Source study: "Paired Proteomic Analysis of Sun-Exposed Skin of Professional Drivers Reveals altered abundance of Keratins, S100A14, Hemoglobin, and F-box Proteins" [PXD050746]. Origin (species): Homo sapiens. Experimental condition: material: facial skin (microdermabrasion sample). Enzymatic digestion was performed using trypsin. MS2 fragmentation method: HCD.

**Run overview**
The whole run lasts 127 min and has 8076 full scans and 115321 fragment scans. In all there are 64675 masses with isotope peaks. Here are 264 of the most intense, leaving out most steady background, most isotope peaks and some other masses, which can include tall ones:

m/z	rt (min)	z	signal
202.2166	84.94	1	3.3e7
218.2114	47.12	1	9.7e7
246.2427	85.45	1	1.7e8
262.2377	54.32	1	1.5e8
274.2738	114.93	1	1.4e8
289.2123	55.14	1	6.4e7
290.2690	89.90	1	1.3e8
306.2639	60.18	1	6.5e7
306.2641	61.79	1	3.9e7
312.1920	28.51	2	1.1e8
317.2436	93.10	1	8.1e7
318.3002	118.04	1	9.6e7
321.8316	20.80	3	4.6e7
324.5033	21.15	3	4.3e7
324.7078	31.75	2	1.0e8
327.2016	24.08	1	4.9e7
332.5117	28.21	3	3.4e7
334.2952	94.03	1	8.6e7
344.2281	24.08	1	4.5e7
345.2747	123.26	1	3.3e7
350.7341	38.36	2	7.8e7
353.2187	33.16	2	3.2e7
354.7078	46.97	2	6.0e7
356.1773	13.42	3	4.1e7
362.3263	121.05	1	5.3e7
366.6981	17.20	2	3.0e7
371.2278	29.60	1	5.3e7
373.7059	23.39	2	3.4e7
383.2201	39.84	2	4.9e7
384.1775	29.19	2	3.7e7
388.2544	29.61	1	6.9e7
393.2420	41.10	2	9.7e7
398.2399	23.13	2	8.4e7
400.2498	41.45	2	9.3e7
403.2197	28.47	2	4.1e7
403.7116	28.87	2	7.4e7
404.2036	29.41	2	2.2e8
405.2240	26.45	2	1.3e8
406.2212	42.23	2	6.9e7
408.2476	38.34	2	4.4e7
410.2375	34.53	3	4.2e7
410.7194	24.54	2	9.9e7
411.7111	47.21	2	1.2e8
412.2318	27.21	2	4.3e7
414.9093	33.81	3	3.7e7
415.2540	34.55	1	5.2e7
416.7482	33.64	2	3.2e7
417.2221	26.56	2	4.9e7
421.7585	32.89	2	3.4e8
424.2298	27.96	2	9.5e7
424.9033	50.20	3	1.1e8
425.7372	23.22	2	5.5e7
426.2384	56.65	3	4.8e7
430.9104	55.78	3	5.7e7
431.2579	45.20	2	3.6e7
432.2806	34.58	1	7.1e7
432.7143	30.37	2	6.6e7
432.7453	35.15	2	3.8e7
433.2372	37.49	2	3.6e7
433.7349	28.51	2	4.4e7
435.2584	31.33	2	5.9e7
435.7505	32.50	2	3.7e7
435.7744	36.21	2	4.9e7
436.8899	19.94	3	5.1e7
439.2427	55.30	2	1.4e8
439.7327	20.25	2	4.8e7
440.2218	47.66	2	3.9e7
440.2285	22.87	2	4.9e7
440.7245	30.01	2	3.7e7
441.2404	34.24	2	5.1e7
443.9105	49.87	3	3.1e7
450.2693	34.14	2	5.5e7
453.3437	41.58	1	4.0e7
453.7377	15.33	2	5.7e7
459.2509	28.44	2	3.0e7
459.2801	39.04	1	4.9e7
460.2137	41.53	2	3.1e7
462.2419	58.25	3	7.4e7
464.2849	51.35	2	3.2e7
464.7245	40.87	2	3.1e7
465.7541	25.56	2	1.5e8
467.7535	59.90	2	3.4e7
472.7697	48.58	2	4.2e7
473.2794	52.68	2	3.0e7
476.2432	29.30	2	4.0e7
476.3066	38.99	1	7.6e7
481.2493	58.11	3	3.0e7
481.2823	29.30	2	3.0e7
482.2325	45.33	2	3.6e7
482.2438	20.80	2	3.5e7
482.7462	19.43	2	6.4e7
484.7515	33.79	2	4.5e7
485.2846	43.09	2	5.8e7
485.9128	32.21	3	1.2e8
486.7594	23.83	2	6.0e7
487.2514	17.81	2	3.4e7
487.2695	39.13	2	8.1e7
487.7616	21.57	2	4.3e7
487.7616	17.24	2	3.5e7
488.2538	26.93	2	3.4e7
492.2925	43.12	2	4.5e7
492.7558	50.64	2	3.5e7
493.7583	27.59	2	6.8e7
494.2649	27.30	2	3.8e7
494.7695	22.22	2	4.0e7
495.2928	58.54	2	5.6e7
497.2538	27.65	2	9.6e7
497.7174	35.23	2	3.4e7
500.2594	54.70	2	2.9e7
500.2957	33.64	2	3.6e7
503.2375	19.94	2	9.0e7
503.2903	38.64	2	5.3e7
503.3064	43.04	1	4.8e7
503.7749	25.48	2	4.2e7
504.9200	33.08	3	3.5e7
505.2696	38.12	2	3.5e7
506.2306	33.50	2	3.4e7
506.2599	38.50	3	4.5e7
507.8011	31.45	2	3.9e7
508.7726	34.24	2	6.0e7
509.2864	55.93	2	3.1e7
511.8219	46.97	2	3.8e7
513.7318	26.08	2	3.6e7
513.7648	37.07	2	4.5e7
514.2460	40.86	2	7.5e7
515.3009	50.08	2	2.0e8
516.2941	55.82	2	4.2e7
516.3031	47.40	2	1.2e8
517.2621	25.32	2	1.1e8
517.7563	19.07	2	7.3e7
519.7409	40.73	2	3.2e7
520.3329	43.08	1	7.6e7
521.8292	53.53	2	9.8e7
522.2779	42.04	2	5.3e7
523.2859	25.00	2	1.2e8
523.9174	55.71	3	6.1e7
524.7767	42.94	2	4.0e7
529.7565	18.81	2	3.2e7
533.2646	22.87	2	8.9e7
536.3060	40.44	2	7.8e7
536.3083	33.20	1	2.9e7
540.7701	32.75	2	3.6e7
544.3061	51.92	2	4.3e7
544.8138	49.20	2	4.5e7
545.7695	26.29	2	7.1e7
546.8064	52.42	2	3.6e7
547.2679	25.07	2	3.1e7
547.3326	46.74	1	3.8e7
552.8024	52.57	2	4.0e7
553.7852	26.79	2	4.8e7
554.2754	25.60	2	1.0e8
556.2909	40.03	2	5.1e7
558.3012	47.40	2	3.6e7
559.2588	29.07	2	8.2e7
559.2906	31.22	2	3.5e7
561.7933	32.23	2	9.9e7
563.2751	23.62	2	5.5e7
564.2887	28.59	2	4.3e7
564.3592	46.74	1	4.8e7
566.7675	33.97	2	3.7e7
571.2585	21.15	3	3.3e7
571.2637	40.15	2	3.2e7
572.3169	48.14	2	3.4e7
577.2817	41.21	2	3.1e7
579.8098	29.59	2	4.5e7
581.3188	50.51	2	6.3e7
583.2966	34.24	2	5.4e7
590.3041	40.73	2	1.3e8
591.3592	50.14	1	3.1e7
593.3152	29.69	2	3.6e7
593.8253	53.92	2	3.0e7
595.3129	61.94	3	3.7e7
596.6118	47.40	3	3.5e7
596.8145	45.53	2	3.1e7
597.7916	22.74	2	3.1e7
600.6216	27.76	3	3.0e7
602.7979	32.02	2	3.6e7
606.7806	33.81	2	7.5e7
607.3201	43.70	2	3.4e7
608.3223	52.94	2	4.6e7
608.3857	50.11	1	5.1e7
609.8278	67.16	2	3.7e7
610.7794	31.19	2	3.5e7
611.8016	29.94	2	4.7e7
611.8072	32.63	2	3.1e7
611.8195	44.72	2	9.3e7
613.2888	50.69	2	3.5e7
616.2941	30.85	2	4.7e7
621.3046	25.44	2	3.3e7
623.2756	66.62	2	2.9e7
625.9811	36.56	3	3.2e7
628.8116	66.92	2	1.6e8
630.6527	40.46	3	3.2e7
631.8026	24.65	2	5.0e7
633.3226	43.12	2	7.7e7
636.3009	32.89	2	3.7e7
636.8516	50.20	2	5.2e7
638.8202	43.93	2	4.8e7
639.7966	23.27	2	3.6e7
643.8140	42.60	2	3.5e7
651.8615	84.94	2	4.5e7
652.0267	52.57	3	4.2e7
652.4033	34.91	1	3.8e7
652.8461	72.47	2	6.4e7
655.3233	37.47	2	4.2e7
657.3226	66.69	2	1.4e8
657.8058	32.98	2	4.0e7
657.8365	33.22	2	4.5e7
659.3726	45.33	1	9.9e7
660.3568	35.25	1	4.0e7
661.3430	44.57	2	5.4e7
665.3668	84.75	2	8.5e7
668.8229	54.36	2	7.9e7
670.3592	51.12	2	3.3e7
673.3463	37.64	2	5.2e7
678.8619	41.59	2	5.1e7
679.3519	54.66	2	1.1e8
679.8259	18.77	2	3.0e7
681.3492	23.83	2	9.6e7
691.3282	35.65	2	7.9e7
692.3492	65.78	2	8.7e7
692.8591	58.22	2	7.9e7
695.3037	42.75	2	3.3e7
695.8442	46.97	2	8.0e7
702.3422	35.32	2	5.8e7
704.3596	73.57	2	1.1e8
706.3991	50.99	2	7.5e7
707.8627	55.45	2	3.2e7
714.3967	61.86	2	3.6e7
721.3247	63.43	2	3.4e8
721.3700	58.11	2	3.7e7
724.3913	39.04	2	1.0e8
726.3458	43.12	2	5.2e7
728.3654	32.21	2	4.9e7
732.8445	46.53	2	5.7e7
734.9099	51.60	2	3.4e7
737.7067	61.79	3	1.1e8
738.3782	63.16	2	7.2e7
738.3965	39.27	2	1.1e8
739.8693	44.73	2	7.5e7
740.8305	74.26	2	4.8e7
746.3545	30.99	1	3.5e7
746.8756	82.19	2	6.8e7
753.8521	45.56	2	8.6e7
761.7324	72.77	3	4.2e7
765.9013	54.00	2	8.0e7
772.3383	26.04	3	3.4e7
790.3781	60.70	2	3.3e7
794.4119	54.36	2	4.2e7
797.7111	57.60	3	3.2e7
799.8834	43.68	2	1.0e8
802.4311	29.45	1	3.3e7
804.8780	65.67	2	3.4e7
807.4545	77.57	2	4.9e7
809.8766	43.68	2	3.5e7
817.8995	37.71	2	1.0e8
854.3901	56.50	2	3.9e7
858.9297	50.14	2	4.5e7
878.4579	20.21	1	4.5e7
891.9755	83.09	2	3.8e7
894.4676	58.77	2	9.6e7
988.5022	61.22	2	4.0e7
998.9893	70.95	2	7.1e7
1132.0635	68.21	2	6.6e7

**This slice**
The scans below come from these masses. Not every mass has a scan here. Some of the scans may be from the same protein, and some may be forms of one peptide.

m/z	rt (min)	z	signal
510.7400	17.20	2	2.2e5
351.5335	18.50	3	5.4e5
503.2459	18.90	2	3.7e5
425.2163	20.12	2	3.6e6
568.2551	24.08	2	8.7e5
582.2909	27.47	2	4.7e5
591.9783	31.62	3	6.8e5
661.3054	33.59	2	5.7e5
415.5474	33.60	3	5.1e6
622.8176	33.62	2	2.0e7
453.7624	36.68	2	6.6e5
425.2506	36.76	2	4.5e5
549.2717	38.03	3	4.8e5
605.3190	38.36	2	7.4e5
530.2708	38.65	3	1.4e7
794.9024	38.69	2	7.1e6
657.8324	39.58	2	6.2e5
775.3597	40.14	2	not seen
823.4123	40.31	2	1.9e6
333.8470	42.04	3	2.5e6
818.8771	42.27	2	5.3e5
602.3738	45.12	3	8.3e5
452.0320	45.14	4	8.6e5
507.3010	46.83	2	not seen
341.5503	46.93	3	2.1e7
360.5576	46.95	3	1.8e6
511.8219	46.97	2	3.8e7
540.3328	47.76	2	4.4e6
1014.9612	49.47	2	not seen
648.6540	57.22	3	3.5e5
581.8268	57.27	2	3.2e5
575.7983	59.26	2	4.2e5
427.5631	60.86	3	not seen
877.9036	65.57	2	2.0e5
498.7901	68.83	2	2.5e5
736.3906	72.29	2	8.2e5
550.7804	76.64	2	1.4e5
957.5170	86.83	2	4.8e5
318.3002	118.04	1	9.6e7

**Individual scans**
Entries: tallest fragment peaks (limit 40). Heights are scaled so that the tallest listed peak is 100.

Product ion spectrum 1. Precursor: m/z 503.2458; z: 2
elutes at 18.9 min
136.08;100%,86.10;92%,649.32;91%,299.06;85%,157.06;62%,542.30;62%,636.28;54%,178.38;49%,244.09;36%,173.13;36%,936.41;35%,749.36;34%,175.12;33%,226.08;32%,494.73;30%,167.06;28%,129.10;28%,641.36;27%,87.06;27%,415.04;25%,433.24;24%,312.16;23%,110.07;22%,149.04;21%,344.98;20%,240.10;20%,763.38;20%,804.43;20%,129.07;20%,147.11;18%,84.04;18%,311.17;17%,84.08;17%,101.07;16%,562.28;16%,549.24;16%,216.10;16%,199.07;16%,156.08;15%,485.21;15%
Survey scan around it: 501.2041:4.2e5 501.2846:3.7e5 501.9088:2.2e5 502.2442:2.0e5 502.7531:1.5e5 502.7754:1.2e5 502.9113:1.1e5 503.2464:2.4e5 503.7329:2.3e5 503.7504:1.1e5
Possible peptides: {"(+42.01)-NSLSEANTK": 0.99}
Peak labels:
E-H2O immonium 84.04
K-NH3 immonium 84.08
L/I immonium 86.10
N immonium 87.06
a1+ 129.07
y1-H2O+ 129.10
y1+ 147.11
b1+ 157.06
a2+ 216.10
b2-H2O+ 226.08
b2+ 244.09
y4+ 433.24
parent-NH3++ 494.73
y5+ 562.28
y6+ 649.32

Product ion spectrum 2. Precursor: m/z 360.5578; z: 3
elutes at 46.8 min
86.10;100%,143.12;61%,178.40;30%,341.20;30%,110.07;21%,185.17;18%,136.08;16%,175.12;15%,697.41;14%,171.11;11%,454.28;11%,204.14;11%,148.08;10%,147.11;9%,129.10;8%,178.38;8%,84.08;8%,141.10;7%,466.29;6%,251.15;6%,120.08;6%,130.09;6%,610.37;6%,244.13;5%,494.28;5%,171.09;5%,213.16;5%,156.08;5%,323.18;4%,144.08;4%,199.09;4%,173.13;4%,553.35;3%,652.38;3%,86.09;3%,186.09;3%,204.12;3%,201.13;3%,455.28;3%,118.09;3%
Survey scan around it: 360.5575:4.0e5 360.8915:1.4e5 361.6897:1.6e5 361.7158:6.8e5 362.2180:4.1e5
Possible peptides: {"GLVLSGVLH(+57.02)K": 0.75}
Peak labels:
K-NH3 immonium 84.08
L/I immonium 86.10
H immonium 110.07
y1-H2O+ 129.10
y1-NH3+ 130.09
a2+ 143.12
y1+ 147.11
b2+ 171.11
int LS-CO 173.13
int LV-CO 185.17
int LS 201.13
int LV 213.16
int SGV 244.13
y2-H2O+ 323.18
y2+ 341.20
y3+ 454.28
y8++ 455.28
y4+ 553.35
y5+ 610.37
y6+ 697.41

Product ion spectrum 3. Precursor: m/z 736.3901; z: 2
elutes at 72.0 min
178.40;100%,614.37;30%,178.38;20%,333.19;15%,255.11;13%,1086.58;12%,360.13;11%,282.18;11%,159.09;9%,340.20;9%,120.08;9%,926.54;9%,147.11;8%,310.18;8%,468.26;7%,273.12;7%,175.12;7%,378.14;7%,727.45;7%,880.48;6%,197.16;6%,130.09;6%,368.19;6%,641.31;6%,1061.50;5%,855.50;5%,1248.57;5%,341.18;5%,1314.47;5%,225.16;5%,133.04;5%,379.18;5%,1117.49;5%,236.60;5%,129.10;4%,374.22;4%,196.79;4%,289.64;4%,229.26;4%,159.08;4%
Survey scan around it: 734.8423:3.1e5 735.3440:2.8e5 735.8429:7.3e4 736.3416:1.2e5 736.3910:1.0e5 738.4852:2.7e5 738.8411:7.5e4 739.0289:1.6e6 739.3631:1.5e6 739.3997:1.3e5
Possible peptides: {"GGGTLC(+57.02)AQLPALWK": 0.99}
Peak labels:
y1-H2O+ 129.10
y1-NH3+ 130.09
C(cam) immonium 133.04
y1+ 147.11
W immonium 159.09
b4-H2O+ 255.11
b4+ 273.12
int LPA 282.18
y2+ 333.19
int C(+57.02)AQ 360.13
b5-H2O+ 368.19
y5+ 614.37
y6+ 727.45
y7+ 855.50
y8+ 926.54
y9+ 1086.58

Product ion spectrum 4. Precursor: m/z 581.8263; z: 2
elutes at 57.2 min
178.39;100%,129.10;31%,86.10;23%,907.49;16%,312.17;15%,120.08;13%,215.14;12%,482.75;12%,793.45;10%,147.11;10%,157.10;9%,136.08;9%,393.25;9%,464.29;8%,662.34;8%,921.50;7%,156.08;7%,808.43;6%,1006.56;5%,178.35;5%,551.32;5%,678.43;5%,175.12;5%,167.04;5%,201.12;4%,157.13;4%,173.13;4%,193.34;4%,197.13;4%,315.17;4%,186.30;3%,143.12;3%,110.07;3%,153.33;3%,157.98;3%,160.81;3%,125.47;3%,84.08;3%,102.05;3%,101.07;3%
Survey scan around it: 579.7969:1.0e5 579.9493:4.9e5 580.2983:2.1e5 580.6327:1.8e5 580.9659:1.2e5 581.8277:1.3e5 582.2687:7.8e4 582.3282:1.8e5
Possible peptides: {"GVVNDTIAFVK": 0.99}
Peak labels:
K-NH3 immonium 84.08
L/I immonium 86.10
F immonium 120.08
a2+ 129.10
y1+ 147.11
b2+ 157.10
y3+ 393.25
y4+ 464.29
y6+ 678.43
y7+ 793.45
y8+ 907.49
y9+ 1006.56

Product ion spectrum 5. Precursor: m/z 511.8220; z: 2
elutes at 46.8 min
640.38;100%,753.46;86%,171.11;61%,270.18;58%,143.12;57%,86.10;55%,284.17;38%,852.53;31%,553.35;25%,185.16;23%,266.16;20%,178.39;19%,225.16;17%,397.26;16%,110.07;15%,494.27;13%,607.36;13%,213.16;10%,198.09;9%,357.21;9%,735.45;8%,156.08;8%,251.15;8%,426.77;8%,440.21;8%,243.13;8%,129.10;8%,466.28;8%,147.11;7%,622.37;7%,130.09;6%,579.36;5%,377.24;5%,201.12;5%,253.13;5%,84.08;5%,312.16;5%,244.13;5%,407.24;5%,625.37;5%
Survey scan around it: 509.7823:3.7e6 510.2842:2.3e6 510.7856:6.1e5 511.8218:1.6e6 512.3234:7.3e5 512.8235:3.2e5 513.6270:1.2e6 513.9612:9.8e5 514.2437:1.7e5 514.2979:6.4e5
Possible peptides: {"GLVLSGVLHK": 0.99}
Peak labels:
K-NH3 immonium 84.08
L/I immonium 86.10
H immonium 110.07
y1-H2O+ 129.10
y1-NH3+ 130.09
a2+ 143.12
y1+ 147.11
b2+ 171.11
int LV-CO 185.16
int LS 201.12
int LV 213.16
int SGV 244.13
int LH 251.15
y2-H2O+ 266.16
b3+ 270.18
y2+ 284.17
int VLSG 357.21
y7++ 377.24
y3+ 397.26
int GVLH 407.24
y8++ 426.77
y5+ 553.35
y6-H2O+ 622.37
y6+ 640.38
y7-H2O+ 735.45
y7+ 753.46
y8+ 852.53

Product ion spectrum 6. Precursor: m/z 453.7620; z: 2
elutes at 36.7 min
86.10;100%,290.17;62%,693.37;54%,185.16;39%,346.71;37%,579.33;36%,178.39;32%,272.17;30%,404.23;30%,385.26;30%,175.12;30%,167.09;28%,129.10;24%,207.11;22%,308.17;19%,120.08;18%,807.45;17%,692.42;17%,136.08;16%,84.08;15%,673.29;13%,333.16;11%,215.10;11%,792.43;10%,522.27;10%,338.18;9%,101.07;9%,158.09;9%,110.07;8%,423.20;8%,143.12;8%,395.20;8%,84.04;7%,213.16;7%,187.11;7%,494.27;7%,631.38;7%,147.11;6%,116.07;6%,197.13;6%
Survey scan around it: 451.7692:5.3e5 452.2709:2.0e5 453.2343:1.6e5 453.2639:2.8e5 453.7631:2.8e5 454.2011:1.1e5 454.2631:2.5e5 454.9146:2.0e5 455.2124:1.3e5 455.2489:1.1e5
Possible peptides: {"VDLH(+57.02)LPR": 0.90}
Peak labels:
L/I immonium 86.10
H immonium 110.07
y1-NH3+ 158.09
y1+ 175.12
a2+ 187.11
b2+ 215.10
y2+ 272.17
y4++ 290.17
int LH(+57.02) 308.17
y5++ 346.71
y3+ 385.26
y6++ 404.23
int DLH(+57.02) 423.20
a4+ 494.27
b4+ 522.27
y4+ 579.33
y5+ 692.42
y6+ 807.45

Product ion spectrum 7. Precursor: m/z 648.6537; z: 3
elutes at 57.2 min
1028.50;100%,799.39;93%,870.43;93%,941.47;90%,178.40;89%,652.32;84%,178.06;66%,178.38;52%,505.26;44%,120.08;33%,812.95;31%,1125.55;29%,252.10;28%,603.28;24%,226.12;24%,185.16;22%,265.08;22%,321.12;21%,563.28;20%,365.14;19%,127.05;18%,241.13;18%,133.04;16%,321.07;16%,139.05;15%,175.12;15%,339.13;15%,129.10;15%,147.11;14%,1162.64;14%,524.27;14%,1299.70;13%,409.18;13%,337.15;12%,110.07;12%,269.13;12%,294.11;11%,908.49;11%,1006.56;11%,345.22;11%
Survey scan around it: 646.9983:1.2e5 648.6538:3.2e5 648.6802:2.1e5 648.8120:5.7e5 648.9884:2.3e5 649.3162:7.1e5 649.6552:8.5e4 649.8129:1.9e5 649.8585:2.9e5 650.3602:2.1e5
Possible peptides: {"C(+57.02)C(+57.02)PQVHGVVNDTIAFVK": 0.90}
Peak labels:
H immonium 110.07
F immonium 120.08
y1-H2O+ 129.10
a1+ 133.04
y1+ 147.11
b2+ 321.07
y9+ 1006.56
y11+ 1162.64
y12+ 1299.70

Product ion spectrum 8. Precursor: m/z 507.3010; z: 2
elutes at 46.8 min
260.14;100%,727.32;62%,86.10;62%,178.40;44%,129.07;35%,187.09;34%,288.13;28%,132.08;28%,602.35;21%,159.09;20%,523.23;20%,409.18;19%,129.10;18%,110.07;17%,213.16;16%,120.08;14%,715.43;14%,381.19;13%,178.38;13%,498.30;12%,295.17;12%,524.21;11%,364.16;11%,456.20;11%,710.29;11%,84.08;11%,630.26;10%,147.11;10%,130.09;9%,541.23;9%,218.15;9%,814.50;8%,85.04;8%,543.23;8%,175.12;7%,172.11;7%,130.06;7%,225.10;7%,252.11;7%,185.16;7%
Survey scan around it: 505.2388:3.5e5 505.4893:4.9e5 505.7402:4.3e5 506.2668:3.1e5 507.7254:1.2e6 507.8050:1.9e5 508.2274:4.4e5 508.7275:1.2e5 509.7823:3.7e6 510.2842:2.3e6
Possible peptides: {"QAVLAELAAK": 0.99}
Peak labels:
K-NH3 immonium 84.08
L/I immonium 86.10
y1-H2O+ 129.10
y1-NH3+ 130.09
y1+ 147.11
a2+ 172.11
y2+ 218.15
parent-H2O++ 498.30
y6+ 602.35
y7+ 715.43
y8+ 814.50

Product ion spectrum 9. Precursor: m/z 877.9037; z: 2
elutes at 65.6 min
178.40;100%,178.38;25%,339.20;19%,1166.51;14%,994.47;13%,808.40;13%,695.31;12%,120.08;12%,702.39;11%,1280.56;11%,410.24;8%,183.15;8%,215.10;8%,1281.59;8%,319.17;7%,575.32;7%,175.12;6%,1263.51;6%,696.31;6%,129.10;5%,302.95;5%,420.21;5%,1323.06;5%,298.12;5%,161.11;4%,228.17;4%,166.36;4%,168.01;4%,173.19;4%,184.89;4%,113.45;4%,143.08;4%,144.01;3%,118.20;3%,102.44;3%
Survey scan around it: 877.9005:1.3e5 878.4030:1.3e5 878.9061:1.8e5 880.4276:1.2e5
Possible peptides: {"VDIFNGDADLSGMTGSR": 0.99}
Peak labels:
F immonium 120.08
y1+ 175.12
b2+ 215.10
y3+ 319.17
y7+ 695.31
y8+ 808.40
y10+ 994.47
y12+ 1166.51
y13-NH3+ 1263.51
y13+ 1280.56

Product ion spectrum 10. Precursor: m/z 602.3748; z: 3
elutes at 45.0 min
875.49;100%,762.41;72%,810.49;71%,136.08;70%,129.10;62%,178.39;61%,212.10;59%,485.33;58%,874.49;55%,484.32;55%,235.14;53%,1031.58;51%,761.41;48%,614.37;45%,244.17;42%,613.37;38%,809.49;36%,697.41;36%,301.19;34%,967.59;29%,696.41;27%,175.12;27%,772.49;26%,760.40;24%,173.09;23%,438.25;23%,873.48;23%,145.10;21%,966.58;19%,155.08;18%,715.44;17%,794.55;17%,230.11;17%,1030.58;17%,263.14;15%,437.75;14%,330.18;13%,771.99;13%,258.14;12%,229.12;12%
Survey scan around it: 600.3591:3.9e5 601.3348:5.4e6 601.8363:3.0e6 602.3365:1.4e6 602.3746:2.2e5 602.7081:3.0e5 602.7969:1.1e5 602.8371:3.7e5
Possible peptides: {"YVLEAHGLKPVILKPK": 0.90}
Peak labels:
y1-H2O+ 129.10
Y immonium 136.08
a2+ 235.14
y2+ 244.17
b2+ 263.14
y13++ 715.44
y14++ 771.99
y7+ 794.55

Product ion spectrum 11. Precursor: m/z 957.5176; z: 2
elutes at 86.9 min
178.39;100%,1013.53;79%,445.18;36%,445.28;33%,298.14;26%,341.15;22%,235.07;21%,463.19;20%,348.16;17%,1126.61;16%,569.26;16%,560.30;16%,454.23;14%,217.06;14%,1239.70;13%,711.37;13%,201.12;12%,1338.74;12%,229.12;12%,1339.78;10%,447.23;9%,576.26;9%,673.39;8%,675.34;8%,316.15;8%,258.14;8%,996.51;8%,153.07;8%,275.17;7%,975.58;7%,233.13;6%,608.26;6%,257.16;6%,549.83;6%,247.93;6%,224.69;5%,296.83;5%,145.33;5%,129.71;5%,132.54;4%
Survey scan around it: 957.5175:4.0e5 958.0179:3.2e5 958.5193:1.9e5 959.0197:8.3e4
Possible peptides: {"DLSM(+15.99)IVLLPNEIDGLQK": 0.99}
Peak labels:
a2+ 201.12
int SM(+15.99)-H2O 217.06
b2+ 229.12
int SM(+15.99) 235.07
y2-H2O+ 257.16
y2-NH3+ 258.14
y2+ 275.17
b3-H2O+ 298.14
b3+ 316.15
int PNE 341.15
int LSM(+15.99) 348.16
b4-H2O+ 445.18
y4+ 445.28
int SM(+15.99)IV 447.23
int LPNE 454.23
b4+ 463.19
y5+ 560.30
int PNEID 569.26
b5+ 576.26
y6+ 673.39
b6+ 675.34
y9-NH3+ 996.51
y9+ 1013.53
y10+ 1126.61
y11+ 1239.70

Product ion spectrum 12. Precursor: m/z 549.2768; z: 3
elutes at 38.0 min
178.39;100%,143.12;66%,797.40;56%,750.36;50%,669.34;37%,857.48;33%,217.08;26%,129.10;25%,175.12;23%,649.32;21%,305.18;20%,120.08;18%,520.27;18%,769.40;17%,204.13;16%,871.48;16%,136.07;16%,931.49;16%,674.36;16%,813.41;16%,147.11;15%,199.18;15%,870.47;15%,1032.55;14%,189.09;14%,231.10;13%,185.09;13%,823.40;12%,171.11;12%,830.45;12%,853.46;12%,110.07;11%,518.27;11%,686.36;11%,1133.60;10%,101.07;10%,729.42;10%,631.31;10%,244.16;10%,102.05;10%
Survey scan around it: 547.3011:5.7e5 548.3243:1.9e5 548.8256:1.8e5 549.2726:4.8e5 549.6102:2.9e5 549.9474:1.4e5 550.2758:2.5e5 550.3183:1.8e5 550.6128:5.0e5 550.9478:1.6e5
Possible peptides: {"(+57.02)-VLHFDQVTENTTGK": 0.45, "VLH(+57.02)FDQVTENTTGK": 0.20}
Peak labels for the leading candidate:
Q immonium 101.07
E immonium 102.05
H immonium 110.07
F immonium 120.08
a1+ 129.10
y1+ 147.11
y2+ 204.13
y3+ 305.18
y5+ 520.27
y6-H2O+ 631.31
y6+ 649.32
b5+ 669.34
y7+ 750.36
a6+ 769.40
b6+ 797.40

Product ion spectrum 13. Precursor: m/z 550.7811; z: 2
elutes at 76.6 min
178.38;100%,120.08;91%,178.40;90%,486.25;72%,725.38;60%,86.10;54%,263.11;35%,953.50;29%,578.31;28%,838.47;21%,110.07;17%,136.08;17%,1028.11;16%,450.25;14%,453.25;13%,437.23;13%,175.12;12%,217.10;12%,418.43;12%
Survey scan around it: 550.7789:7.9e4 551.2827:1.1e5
Possible peptides: {"FDLFQQFR": 0.99}
Peak labels:
L/I immonium 86.10
F immonium 120.08
y1+ 175.12
b2+ 263.11
y3+ 450.25
y4+ 578.31
y5+ 725.38
y6+ 838.47
y7+ 953.50

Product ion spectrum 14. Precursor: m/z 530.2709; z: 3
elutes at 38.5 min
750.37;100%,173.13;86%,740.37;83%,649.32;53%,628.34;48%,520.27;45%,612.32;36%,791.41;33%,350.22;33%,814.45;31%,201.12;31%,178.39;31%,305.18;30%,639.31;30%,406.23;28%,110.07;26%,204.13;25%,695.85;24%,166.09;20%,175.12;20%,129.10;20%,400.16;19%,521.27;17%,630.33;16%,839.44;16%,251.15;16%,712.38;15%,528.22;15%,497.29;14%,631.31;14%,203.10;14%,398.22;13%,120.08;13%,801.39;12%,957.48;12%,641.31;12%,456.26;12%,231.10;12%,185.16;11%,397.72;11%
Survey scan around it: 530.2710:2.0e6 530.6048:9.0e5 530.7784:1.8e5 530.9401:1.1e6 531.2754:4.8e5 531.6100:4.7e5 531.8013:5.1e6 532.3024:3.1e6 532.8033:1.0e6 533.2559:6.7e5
Possible peptides: {"VLHFDQVTENTTGK": 0.99}
Peak labels:
H immonium 110.07
F immonium 120.08
y1-H2O+ 129.10
int VT-CO 173.13
a2+ 185.16
int VT 201.12
int TT 203.10
y2+ 204.13
int TE 231.10
int LH 251.15
y3+ 305.18
b3+ 350.22
int LHF 398.22
int HFD 400.16
y4+ 406.23
b4+ 497.29
y5+ 520.27
int HFDQ 528.22
b5+ 612.32
y6-H2O+ 631.31
y6+ 649.32
a6+ 712.38
b6+ 740.37
y7+ 750.37
b7+ 839.44

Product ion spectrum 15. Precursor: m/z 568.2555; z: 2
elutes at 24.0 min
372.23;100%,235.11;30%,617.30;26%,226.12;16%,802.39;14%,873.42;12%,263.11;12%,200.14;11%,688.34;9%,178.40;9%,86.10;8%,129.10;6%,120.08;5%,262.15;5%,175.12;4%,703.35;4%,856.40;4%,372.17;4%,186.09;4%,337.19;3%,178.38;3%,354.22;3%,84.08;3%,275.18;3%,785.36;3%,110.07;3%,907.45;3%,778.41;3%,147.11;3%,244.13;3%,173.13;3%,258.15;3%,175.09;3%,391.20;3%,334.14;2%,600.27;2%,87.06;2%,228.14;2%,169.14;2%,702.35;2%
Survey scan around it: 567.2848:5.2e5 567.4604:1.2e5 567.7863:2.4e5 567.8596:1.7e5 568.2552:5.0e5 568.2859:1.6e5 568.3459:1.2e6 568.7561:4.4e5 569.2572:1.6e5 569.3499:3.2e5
Possible peptides: {"DFANAPEESR": 0.99}
Peak labels:
N immonium 87.06
F immonium 120.08
y1+ 175.12
a2+ 235.11
y2+ 262.15
b2+ 263.11
b3+ 334.14
y3+ 391.20
y5-NH3+ 600.27
y5+ 617.30
y6+ 688.34
y7-NH3+ 785.36
y8-NH3+ 856.40
y8+ 873.42

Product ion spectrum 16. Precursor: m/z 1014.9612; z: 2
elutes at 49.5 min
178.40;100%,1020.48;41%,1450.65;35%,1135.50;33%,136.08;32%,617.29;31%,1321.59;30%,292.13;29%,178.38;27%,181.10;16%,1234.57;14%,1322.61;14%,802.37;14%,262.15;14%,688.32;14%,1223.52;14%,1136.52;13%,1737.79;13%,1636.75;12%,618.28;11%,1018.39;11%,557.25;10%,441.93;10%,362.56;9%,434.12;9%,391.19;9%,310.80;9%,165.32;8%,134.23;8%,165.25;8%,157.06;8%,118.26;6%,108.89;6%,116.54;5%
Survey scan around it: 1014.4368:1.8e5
Against scan 15, this peptide measures about 893.41 Da heavier. Shared peaks include that scan's y2+, y3+ and y5+.
Possible peptides: {"YQTSVESVDFANAPEESR": 0.99}
Peak labels:
Y immonium 136.08
y2+ 262.15
b2+ 292.13
y3+ 391.19
y5+ 617.29
y6+ 688.32
y7+ 802.37
y9+ 1020.48
y10+ 1135.50
y11+ 1234.57
y12+ 1321.59
y13+ 1450.65
y15+ 1636.75
y16+ 1737.79

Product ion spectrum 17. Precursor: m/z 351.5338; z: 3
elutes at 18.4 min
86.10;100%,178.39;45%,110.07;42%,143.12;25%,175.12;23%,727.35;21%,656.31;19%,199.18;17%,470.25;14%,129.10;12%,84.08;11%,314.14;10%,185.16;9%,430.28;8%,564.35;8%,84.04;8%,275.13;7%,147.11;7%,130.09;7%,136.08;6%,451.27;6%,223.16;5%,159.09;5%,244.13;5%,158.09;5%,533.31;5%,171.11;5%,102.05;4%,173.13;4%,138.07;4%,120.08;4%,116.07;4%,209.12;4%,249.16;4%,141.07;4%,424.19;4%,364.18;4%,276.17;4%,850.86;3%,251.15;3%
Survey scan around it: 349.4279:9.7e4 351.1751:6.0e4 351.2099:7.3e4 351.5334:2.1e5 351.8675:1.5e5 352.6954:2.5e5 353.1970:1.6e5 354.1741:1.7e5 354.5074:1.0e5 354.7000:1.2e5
Possible peptides: {"LLVAGEGHTR": 0.99}
Peak labels:
E-H2O immonium 84.04
L/I immonium 86.10
E immonium 102.05
H immonium 110.07
int VA-CO 143.12
y1-NH3+ 158.09
int VA 171.11
y1+ 175.12
a2+ 199.18
y2+ 276.17
y7++ 364.18
y4+ 470.25
y6+ 656.31
y7+ 727.35

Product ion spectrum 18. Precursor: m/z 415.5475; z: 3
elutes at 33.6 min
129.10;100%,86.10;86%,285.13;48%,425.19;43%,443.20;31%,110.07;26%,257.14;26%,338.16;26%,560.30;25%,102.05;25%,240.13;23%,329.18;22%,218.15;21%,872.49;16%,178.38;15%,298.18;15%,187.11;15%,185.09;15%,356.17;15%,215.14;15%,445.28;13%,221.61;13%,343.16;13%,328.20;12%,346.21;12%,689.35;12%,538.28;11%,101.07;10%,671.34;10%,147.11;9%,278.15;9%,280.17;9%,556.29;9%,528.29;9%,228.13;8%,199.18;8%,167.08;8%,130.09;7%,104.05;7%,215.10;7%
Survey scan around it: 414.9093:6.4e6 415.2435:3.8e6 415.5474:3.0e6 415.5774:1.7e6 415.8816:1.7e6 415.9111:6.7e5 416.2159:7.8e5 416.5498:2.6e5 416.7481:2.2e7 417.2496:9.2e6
Possible peptides: {"HFASLEDVQAK": 0.99}
Peak labels:
L/I immonium 86.10
Q immonium 101.07
E immonium 102.05
H immonium 110.07
y1-H2O+ 129.10
y1-NH3+ 130.09
y1+ 147.11
int DV-CO 187.11
int DV 215.10
y2+ 218.15
int VQ 228.13
a2+ 257.14
b2+ 285.13
y3-H2O+ 328.20
y3-NH3+ 329.18
b3-H2O+ 338.16
int DVQ 343.16
y3+ 346.21
b3+ 356.17
b4-H2O+ 425.19
b4+ 443.20
y4+ 445.28
a5+ 528.29
b5-H2O+ 538.28
b5+ 556.29
y5+ 560.30
y6-H2O+ 671.34
y6+ 689.35

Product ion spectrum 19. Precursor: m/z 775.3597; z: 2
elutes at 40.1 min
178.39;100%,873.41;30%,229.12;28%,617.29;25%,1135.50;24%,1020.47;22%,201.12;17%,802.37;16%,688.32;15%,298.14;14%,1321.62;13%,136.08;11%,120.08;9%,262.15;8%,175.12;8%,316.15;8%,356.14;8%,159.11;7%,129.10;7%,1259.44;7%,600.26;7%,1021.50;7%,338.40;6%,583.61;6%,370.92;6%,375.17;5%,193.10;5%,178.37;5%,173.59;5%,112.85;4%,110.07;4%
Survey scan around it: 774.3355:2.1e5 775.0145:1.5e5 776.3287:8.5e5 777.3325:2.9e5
Relative to scan 15, this peptide measures about 414.21 Da heavier. Recurring here: that scan's y1+, y2+, y5+, y6+ and y8+.
Possible peptides: {"VESVDFANAPEESR": 0.99}
Peak labels:
F immonium 120.08
y1+ 175.12
a2+ 201.12
b2+ 229.12
y2+ 262.15
b3-H2O+ 298.14
b3+ 316.15
int PEE 356.14
y5-NH3+ 600.26
y5+ 617.29
y6+ 688.32
y7+ 802.37
y8+ 873.41
y9+ 1020.47
y10+ 1135.50

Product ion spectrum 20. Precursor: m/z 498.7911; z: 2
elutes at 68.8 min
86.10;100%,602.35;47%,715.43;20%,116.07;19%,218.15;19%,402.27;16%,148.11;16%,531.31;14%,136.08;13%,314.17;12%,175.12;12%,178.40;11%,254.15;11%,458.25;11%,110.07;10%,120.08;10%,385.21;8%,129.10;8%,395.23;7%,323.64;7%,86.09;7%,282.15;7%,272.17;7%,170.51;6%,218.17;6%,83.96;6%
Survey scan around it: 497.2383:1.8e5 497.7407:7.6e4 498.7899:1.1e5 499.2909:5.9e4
Against scan 8, this peptide measures about 17.02 Da lighter. The peaks in common include scan 8's y2+, y6+ and y7+.
Possible peptides: {"(-17.03)-QAVLAELAAK": 0.99}
Peak labels:
L/I immonium 86.10
y1-H2O+ 129.10
y2+ 218.15
a3+ 254.15
b3+ 282.15
int LAE 314.17
int AELA 385.21
b4+ 395.23
y4+ 402.27
y5+ 531.31
y6+ 602.35
y7+ 715.43

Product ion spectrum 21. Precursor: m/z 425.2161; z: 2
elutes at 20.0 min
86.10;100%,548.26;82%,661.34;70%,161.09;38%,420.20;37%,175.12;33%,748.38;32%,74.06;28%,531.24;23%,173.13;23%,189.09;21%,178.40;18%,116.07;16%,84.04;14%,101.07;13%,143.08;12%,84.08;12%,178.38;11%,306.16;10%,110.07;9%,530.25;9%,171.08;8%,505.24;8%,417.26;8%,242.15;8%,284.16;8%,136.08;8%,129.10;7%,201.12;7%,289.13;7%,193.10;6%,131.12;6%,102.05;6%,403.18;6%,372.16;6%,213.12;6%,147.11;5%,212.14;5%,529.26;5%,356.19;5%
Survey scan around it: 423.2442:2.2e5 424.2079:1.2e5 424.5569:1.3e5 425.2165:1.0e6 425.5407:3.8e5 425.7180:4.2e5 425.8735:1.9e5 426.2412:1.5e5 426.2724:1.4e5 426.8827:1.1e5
Possible peptides: {"TSLQNMR": 0.99}
Peak labels:
a1+ 74.06
Q-NH3 immonium 84.04
L/I immonium 86.10
Q immonium 101.07
a2+ 161.09
b2-H2O+ 171.08
int SL-CO 173.13
y1+ 175.12
b2+ 189.09
int SL 201.12
int LQ 242.15
b3-H2O+ 284.16
y2-NH3+ 289.13
y2+ 306.16
int LQN 356.19
y3-NH3+ 403.18
y3+ 420.20
y4-H2O+ 530.25
y4-NH3+ 531.24
y4+ 548.26
y5+ 661.34
y6+ 748.38

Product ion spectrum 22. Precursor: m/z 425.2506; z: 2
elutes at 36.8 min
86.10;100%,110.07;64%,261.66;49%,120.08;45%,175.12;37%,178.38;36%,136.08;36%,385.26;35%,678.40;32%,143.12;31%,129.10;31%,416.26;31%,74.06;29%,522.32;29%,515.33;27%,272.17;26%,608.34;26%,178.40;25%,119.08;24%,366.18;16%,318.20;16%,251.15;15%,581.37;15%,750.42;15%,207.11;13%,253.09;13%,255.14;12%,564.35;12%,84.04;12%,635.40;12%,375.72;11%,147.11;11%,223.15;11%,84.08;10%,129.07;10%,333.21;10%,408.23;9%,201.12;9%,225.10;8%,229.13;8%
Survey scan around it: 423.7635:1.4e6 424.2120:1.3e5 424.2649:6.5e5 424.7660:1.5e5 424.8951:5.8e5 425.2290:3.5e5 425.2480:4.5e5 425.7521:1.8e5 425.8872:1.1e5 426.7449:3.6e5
Against scan 6, the neutral mass is about 57.02 Da lighter. Shared peaks include that scan's y1+, y2+ and y3+. Moved by the same mass, divided by the ion's charge: that scan's y4+ to 522.32, y4++ to 261.66, y5+ to 635.40, y5++ to 318.20, y6+ to 750.42.
Possible peptides: {"VDLHLPR": 0.99}
Peak labels:
L/I immonium 86.10
H immonium 110.07
y1+ 175.12
int LH-CO 223.15
int LH 251.15
y2-NH3+ 255.14
y4++ 261.66
y2+ 272.17
y5++ 318.20
int DLH 366.18
y6++ 375.72
y3+ 385.26
y4+ 522.32
y5+ 635.40
y6+ 750.42

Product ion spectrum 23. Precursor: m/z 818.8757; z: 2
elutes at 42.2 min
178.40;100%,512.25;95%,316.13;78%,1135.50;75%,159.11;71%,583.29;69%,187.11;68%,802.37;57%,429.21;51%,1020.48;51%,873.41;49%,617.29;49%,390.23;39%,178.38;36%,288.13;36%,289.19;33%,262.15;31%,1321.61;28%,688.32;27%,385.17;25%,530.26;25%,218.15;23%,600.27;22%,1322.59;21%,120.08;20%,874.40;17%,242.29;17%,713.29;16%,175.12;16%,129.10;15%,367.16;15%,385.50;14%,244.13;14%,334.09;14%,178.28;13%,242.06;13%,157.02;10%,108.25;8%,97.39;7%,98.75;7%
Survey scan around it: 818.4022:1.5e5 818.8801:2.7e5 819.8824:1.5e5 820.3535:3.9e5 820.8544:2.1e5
Against scan 19, the neutral mass is about 87.03 Da heavier. Shared peaks include scan 19's y1+, y2+, y6+, y7+, y8+ and y10+.
Possible peptides: {"SVESVDFANAPEESR": 0.99}
Peak labels:
F immonium 120.08
a2+ 159.11
y1+ 175.12
b2+ 187.11
y2+ 262.15
b4-H2O+ 385.17
y5-NH3+ 600.27
b6+ 617.29
y6+ 688.32
y7+ 802.37
y8+ 873.41
b10+ 1020.48
y10+ 1135.50
y12+ 1321.61

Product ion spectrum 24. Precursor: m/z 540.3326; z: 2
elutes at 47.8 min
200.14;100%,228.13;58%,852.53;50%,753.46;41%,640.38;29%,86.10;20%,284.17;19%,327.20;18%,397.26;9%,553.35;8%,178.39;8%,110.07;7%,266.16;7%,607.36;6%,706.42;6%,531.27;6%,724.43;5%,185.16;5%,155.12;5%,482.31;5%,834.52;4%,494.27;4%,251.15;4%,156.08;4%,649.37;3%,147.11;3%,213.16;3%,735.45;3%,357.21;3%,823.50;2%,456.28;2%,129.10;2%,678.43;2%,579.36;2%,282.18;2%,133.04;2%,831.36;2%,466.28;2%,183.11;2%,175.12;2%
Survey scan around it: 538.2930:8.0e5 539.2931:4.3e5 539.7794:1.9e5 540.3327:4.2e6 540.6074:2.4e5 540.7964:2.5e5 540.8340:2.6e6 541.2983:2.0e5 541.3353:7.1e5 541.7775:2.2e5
Relative to scan 5, the neutral mass is about 57.02 Da heavier. Recurring here: scan 5's y1+, y2+, y3+, y5+, y6+, y7+ and y8+. Moved by the same mass: that scan's b2+ to 228.13, b3+ to 327.20.
Possible peptides: {"(+57.02)-GLVLSGVLHK": 0.65}
Peak labels:
L/I immonium 86.10
H immonium 110.07
y1-H2O+ 129.10
y1+ 147.11
int LV-CO 185.16
a2+ 200.14
int LV 213.16
b2+ 228.13
int LH 251.15
y2-H2O+ 266.16
y2+ 284.17
b3+ 327.20
int VLSG 357.21
y3+ 397.26
y5+ 553.35
y6+ 640.38
y7-H2O+ 735.45
y7+ 753.46
y8-H2O+ 834.52
y8+ 852.53

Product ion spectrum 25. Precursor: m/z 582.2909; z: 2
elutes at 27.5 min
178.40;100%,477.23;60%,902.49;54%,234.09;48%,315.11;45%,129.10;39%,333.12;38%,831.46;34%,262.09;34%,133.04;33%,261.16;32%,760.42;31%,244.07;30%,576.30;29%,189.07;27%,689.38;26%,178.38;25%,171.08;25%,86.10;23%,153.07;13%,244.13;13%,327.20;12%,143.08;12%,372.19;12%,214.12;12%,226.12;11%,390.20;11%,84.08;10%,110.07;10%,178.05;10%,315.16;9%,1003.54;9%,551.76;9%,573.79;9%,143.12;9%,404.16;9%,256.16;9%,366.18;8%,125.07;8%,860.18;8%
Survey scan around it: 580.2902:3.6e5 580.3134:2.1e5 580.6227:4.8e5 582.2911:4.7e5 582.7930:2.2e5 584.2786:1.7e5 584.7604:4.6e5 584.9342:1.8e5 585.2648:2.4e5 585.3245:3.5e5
Possible peptides: {"C(+57.02)TAAALVSENK": 0.99}
Peak labels:
K-NH3 immonium 84.08
L/I immonium 86.10
y1-H2O+ 129.10
a1+ 133.04
int AA 143.08
int AAA 214.12
a2+ 234.09
b2-H2O+ 244.07
y2-NH3+ 244.13
int AAL 256.16
y2+ 261.16
b2+ 262.09
b3-H2O+ 315.11
int AAAL 327.20
b3+ 333.12
y3-H2O+ 372.19
y3+ 390.20
b4+ 404.16
y4+ 477.23
y5+ 576.30
y6+ 689.38
y7+ 760.42
y8+ 831.46
y9+ 902.49
y10+ 1003.54

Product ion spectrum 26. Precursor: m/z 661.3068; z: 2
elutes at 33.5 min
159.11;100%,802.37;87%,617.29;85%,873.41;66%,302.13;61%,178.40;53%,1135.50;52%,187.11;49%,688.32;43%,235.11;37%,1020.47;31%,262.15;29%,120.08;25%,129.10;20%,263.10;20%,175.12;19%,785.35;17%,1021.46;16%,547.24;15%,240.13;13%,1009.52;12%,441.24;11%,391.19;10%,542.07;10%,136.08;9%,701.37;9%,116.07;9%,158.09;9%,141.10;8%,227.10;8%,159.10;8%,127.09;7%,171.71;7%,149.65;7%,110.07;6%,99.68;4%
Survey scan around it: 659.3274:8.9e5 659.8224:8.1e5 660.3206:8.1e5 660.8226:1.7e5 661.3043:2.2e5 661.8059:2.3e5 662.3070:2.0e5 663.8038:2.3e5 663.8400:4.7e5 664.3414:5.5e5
Relative to scan 15, the neutral mass is about 186.10 Da heavier. The peaks in common include scan 15's y1+, y2+, y3+, y5+, y6+ and y8+.
Possible peptides: {"SVDFANAPEESR": 0.99}
Peak labels:
F immonium 120.08
y1-NH3+ 158.09
a2+ 159.11
y1+ 175.12
b2+ 187.11
int PE 227.10
int DF-CO 235.11
y2+ 262.15
int DF 263.10
b3+ 302.13
y3+ 391.19
y5+ 617.29
y6+ 688.32
b8-NH3+ 785.35
b8+ 802.37
y8+ 873.41
y9+ 1020.47
y10+ 1135.50

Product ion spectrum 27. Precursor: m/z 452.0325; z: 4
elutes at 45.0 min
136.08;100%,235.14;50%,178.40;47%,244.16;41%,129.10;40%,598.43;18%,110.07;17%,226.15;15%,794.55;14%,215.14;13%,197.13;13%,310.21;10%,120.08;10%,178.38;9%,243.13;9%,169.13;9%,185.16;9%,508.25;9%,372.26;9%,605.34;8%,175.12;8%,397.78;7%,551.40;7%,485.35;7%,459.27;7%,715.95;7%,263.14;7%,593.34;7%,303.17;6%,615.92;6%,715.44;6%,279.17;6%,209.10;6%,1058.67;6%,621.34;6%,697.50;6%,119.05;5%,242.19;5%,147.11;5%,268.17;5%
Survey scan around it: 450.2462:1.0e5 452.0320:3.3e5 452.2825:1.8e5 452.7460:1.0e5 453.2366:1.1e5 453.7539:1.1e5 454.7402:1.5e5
The same neutral mass as scan 10, in a different charge state and at about the same time. The peaks in common include scan 10's b2+, y2+, y7+ and y13++.
Possible peptides: {"YVLEAHGLKPVILKPK": 0.99}
Peak labels:
H immonium 110.07
y1-H2O+ 129.10
Y immonium 136.08
y1+ 147.11
int PV-CO 169.13
int PV 197.13
int AH 209.10
int LE-CO 215.14
y2-H2O+ 226.15
a2+ 235.14
int LK 242.19
int LE 243.13
y2+ 244.16
b2+ 263.14
int PVI 310.21
y3+ 372.26
y7++ 397.78
y4+ 485.35
y5+ 598.43
y6+ 697.50
y13++ 715.44
y7+ 794.55

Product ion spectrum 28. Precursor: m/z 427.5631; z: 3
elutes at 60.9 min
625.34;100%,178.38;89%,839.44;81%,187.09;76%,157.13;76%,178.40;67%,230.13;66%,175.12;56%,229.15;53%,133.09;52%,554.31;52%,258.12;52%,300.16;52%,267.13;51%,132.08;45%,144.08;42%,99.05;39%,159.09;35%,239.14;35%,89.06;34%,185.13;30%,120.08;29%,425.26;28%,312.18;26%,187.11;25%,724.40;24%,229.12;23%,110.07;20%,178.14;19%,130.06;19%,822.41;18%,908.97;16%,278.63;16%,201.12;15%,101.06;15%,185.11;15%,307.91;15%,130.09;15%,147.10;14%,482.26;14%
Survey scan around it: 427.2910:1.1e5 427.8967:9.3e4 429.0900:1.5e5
Possible peptides: {"AWALDVAELHR": 0.99}
Peak labels:
H immonium 110.07
W immonium 159.09
y1+ 175.12
a2+ 230.13
b2+ 258.12
int ALD 300.16
y2+ 312.18
y3+ 425.26
y4+ 554.31
y5+ 625.34
y6+ 724.40
y7-NH3+ 822.41
y7+ 839.44

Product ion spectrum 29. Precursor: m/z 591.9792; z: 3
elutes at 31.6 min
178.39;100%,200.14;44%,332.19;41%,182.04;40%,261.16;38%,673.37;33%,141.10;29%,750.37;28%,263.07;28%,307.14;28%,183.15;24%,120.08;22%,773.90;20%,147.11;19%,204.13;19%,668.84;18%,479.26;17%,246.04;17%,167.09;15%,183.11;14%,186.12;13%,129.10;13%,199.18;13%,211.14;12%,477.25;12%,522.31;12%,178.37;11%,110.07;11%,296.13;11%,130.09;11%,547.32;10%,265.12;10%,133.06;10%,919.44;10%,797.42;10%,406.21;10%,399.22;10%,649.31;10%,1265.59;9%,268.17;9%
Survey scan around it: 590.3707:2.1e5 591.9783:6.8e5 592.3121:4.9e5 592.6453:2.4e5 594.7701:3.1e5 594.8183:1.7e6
Possible peptides: {"KVLH(+57.02)FDQVTENTTGK": 0.45, "(+57.02)-KVLHFDQVTENTTGK": 0.30, "K(+57.02)VLHFDQVTENTTGK": 0.10}
Peak labels for the leading candidate:
H immonium 110.07
F immonium 120.08
y1-H2O+ 129.10
y1-NH3+ 130.09
y1+ 147.11
y2-H2O+ 186.12
y2+ 204.13
b2-NH3+ 211.14
b4++ 268.17
b6++ 399.22
y6+ 649.31
y7+ 750.37
b6+ 797.42

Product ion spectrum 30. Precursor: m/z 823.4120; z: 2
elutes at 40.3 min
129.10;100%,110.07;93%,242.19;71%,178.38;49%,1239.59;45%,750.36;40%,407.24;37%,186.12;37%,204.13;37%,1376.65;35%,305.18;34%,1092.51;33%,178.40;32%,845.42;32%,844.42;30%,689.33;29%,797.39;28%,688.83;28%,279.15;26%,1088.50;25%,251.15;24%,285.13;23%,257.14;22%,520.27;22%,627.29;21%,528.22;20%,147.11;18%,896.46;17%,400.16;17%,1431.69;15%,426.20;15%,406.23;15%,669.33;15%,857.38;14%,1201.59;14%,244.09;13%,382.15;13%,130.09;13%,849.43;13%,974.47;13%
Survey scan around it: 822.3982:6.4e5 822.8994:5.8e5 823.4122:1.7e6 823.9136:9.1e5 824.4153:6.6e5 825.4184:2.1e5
Relative to scan 14, the neutral mass is about 57.02 Da heavier. Recurring here: that scan's y2+, y3+, y4+, y5+ and y7+. Shifted by that mass: that scan's b3+ to 407.24, b5+ to 669.33, b6+ to 797.39, b7+ to 896.46.
Possible peptides: {"(+57.02)-VLHFDQVTENTTGK": 0.70}
Peak labels:
H immonium 110.07
a1+ 129.10
y1-NH3+ 130.09
y1+ 147.11
y2-H2O+ 186.12
y2+ 204.13
a2+ 242.19
int DQ 244.09
int LH 251.15
int HF-CO 257.14
int HF 285.13
y3+ 305.18
int HFD 400.16
y4+ 406.23
b3+ 407.24
y5+ 520.27
int HFDQ 528.22
b5+ 669.33
y12++ 688.83
y12++ M+1 689.33
y7+ 750.36
b6+ 797.39
y8+ 849.43
b7+ 896.46
y10+ 1092.51
y11+ 1239.59
y12+ 1376.65

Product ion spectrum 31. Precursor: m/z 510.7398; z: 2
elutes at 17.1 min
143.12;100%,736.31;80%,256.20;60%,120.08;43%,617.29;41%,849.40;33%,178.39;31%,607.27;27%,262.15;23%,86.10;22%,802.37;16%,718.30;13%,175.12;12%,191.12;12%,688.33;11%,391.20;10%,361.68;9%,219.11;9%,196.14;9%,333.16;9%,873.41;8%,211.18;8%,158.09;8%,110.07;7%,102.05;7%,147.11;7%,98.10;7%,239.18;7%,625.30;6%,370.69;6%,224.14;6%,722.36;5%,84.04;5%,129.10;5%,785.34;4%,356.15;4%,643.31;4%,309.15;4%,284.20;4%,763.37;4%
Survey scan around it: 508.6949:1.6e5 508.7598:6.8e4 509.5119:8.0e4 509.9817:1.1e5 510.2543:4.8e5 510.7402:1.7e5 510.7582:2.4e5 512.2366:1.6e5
Against scan 15, this peptide measures about 115.03 Da lighter. Recurring here: scan 15's y1+, y2+, y3+, y5+, y6+ and y8+. Shifted by that mass: scan 15's b3+ to 219.11 (b2+ here).
Possible peptides: {"FANAPEESR": 0.99}
Peak labels:
E-H2O immonium 84.04
E immonium 102.05
F immonium 120.08
y1-NH3+ 158.09
y1+ 175.12
a2+ 191.12
b2+ 219.11
y2+ 262.15
y5++ 309.15
b3+ 333.16
y3+ 391.20
y5+ 617.29
y6+ 688.33
y7-NH3+ 785.34
y7+ 802.37
y8+ 873.41

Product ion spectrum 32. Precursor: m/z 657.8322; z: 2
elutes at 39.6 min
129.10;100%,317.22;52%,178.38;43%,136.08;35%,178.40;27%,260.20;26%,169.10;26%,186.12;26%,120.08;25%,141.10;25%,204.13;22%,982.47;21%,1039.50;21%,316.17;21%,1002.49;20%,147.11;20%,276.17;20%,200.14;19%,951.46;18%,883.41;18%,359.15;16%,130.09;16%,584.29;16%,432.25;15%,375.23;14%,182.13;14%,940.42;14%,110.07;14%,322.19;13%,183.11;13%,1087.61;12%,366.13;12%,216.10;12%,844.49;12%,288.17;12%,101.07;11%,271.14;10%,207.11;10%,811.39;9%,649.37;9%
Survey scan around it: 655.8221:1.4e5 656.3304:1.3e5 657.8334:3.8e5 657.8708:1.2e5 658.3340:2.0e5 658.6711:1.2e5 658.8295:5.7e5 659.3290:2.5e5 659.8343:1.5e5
Possible peptides: {"FKVEESYD(+57.02)LK": 0.55, "FKVEE(+57.02)SYDLK": 0.10}
Peak labels for the leading candidate:
F immonium 120.08
y1-H2O+ 129.10
y1-NH3+ 130.09
Y immonium 136.08
y1+ 147.11
y2+ 260.20
b2+ 276.17
y3+ 432.25
y9++ 584.29
y6+ 811.39
b7+ 883.41
y7+ 940.42
y8+ 1039.50

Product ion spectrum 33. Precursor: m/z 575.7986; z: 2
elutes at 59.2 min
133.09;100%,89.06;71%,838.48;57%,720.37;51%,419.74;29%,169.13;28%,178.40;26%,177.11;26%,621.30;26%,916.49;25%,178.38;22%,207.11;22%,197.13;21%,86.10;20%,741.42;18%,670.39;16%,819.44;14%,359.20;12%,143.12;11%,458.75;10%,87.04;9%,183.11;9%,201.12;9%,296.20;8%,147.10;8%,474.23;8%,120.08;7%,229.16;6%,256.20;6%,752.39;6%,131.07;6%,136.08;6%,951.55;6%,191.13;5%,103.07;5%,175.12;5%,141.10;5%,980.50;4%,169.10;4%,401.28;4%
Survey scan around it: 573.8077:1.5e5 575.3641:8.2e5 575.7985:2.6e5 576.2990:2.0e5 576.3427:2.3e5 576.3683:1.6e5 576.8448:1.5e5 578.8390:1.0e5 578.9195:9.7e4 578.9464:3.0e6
Possible peptides: {"SFPVVFDSPR": 0.99}
Peak labels:
F immonium 120.08
y1+ 175.12
a2+ 207.11
int PVV 296.20
y3+ 359.20
y8++ 458.75
y4+ 474.23
y5+ 621.30
y6+ 720.37
y7+ 819.44
y8+ 916.49

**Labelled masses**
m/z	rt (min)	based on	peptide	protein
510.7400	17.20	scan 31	FANAPEESR	SERPINB3 (or a close relative)
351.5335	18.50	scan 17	LLVAGEGHTR	GPT
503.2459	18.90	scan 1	(+42.01)-NSLSEANTK	SERPINB3 (or a close relative)
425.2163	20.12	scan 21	TSLQNMR	SERPINB3 (or a close relative)
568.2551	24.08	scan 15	DFANAPEESR	SERPINB3 (or a close relative)
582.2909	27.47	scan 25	C(+57.02)TAAALVSENK	HAL
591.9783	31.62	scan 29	KVLH(+57.02)FDQVTENTTGK (only a guess)	SERPINB3, if the peptide is right
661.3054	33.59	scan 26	SVDFANAPEESR	SERPINB3
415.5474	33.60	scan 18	HFASLEDVQAK	SERPINB3
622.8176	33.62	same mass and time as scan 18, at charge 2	HFASLEDVQAK	SERPINB3
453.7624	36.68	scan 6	VDLH(+57.02)LPR	SERPINB3 (or a close relative)
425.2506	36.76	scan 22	VDLHLPR	SERPINB3 (or a close relative)
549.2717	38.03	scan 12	(+57.02)-VLHFDQVTENTTGK (only a guess)	SERPINB3, if the peptide is right
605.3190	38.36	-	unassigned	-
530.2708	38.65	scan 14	VLHFDQVTENTTGK	SERPINB3
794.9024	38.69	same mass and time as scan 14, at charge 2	VLHFDQVTENTTGK	SERPINB3
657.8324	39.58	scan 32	FKVEESYD(+57.02)LK (uncertain)	SERPINB3, if the peptide is right
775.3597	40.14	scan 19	VESVDFANAPEESR	SERPINB3
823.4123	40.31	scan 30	(+57.02)-VLHFDQVTENTTGK (uncertain)	SERPINB3, if the peptide is right
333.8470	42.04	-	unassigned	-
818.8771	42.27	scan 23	SVESVDFANAPEESR	SERPINB3
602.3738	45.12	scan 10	YVLEAHGLKPVILKPK	HAL
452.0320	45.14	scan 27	YVLEAHGLKPVILKPK	HAL
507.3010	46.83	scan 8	QAVLAELAAK	GPT
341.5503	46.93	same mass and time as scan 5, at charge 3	GLVLSGVLHK	SERPINB3
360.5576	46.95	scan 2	GLVLSGVLH(+57.02)K (uncertain)	SERPINB3, if the peptide is right
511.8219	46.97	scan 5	GLVLSGVLHK	SERPINB3
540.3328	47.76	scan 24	(+57.02)-GLVLSGVLHK (uncertain)	SERPINB3, if the peptide is right
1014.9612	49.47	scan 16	YQTSVESVDFANAPEESR	SERPINB3
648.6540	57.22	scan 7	C(+57.02)C(+57.02)PQVHGVVNDTIAFVK	HAL
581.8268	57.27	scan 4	GVVNDTIAFVK	HAL
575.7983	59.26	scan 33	SFPVVFDSPR	PADI1
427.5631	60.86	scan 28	AWALDVAELHR	GPT
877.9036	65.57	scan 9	VDIFNGDADLSGMTGSR	SERPINB3
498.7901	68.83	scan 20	(-17.03)-QAVLAELAAK	GPT
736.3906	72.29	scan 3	GGGTLC(+57.02)AQLPALWK	DNASE2
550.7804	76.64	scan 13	FDLFQQFR	SERPINB3 (or a close relative)
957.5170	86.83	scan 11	DLSM(+15.99)IVLLPNEIDGLQK	SERPINB3 (or a close relative)
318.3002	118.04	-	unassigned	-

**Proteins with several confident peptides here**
- Scans 1, 5, 6, 9, 11, 13, 14, 15, 16, 18, 19, 21, 22, 23, 26 and 31: 15 peptides of Serpin B3 (SERPINB3, P29508). These scans cover residues 2-10, 13-20, 56-69, 127-144, 220-230, 240-256, 270-276, 280-286 and 305-331 of its 390 residues. 7 of the peptides could also come from a close relative. Scans 2, 12, 24, 29, 30 and 32 may belong here too.
- Scans 4, 7, 10, 25 and 27: 4 peptides of Histidine ammonia-lyase (HAL, P42357). These scans cover residues 285-300, 399-415 and 501-511 of its 657 residues.
- Scans 8, 17, 20 and 28: 3 peptides of Alanine aminotransferase 1 (GPT, P24298). These scans cover residues 170-179, 213-223 and 380-389 of its 496 residues.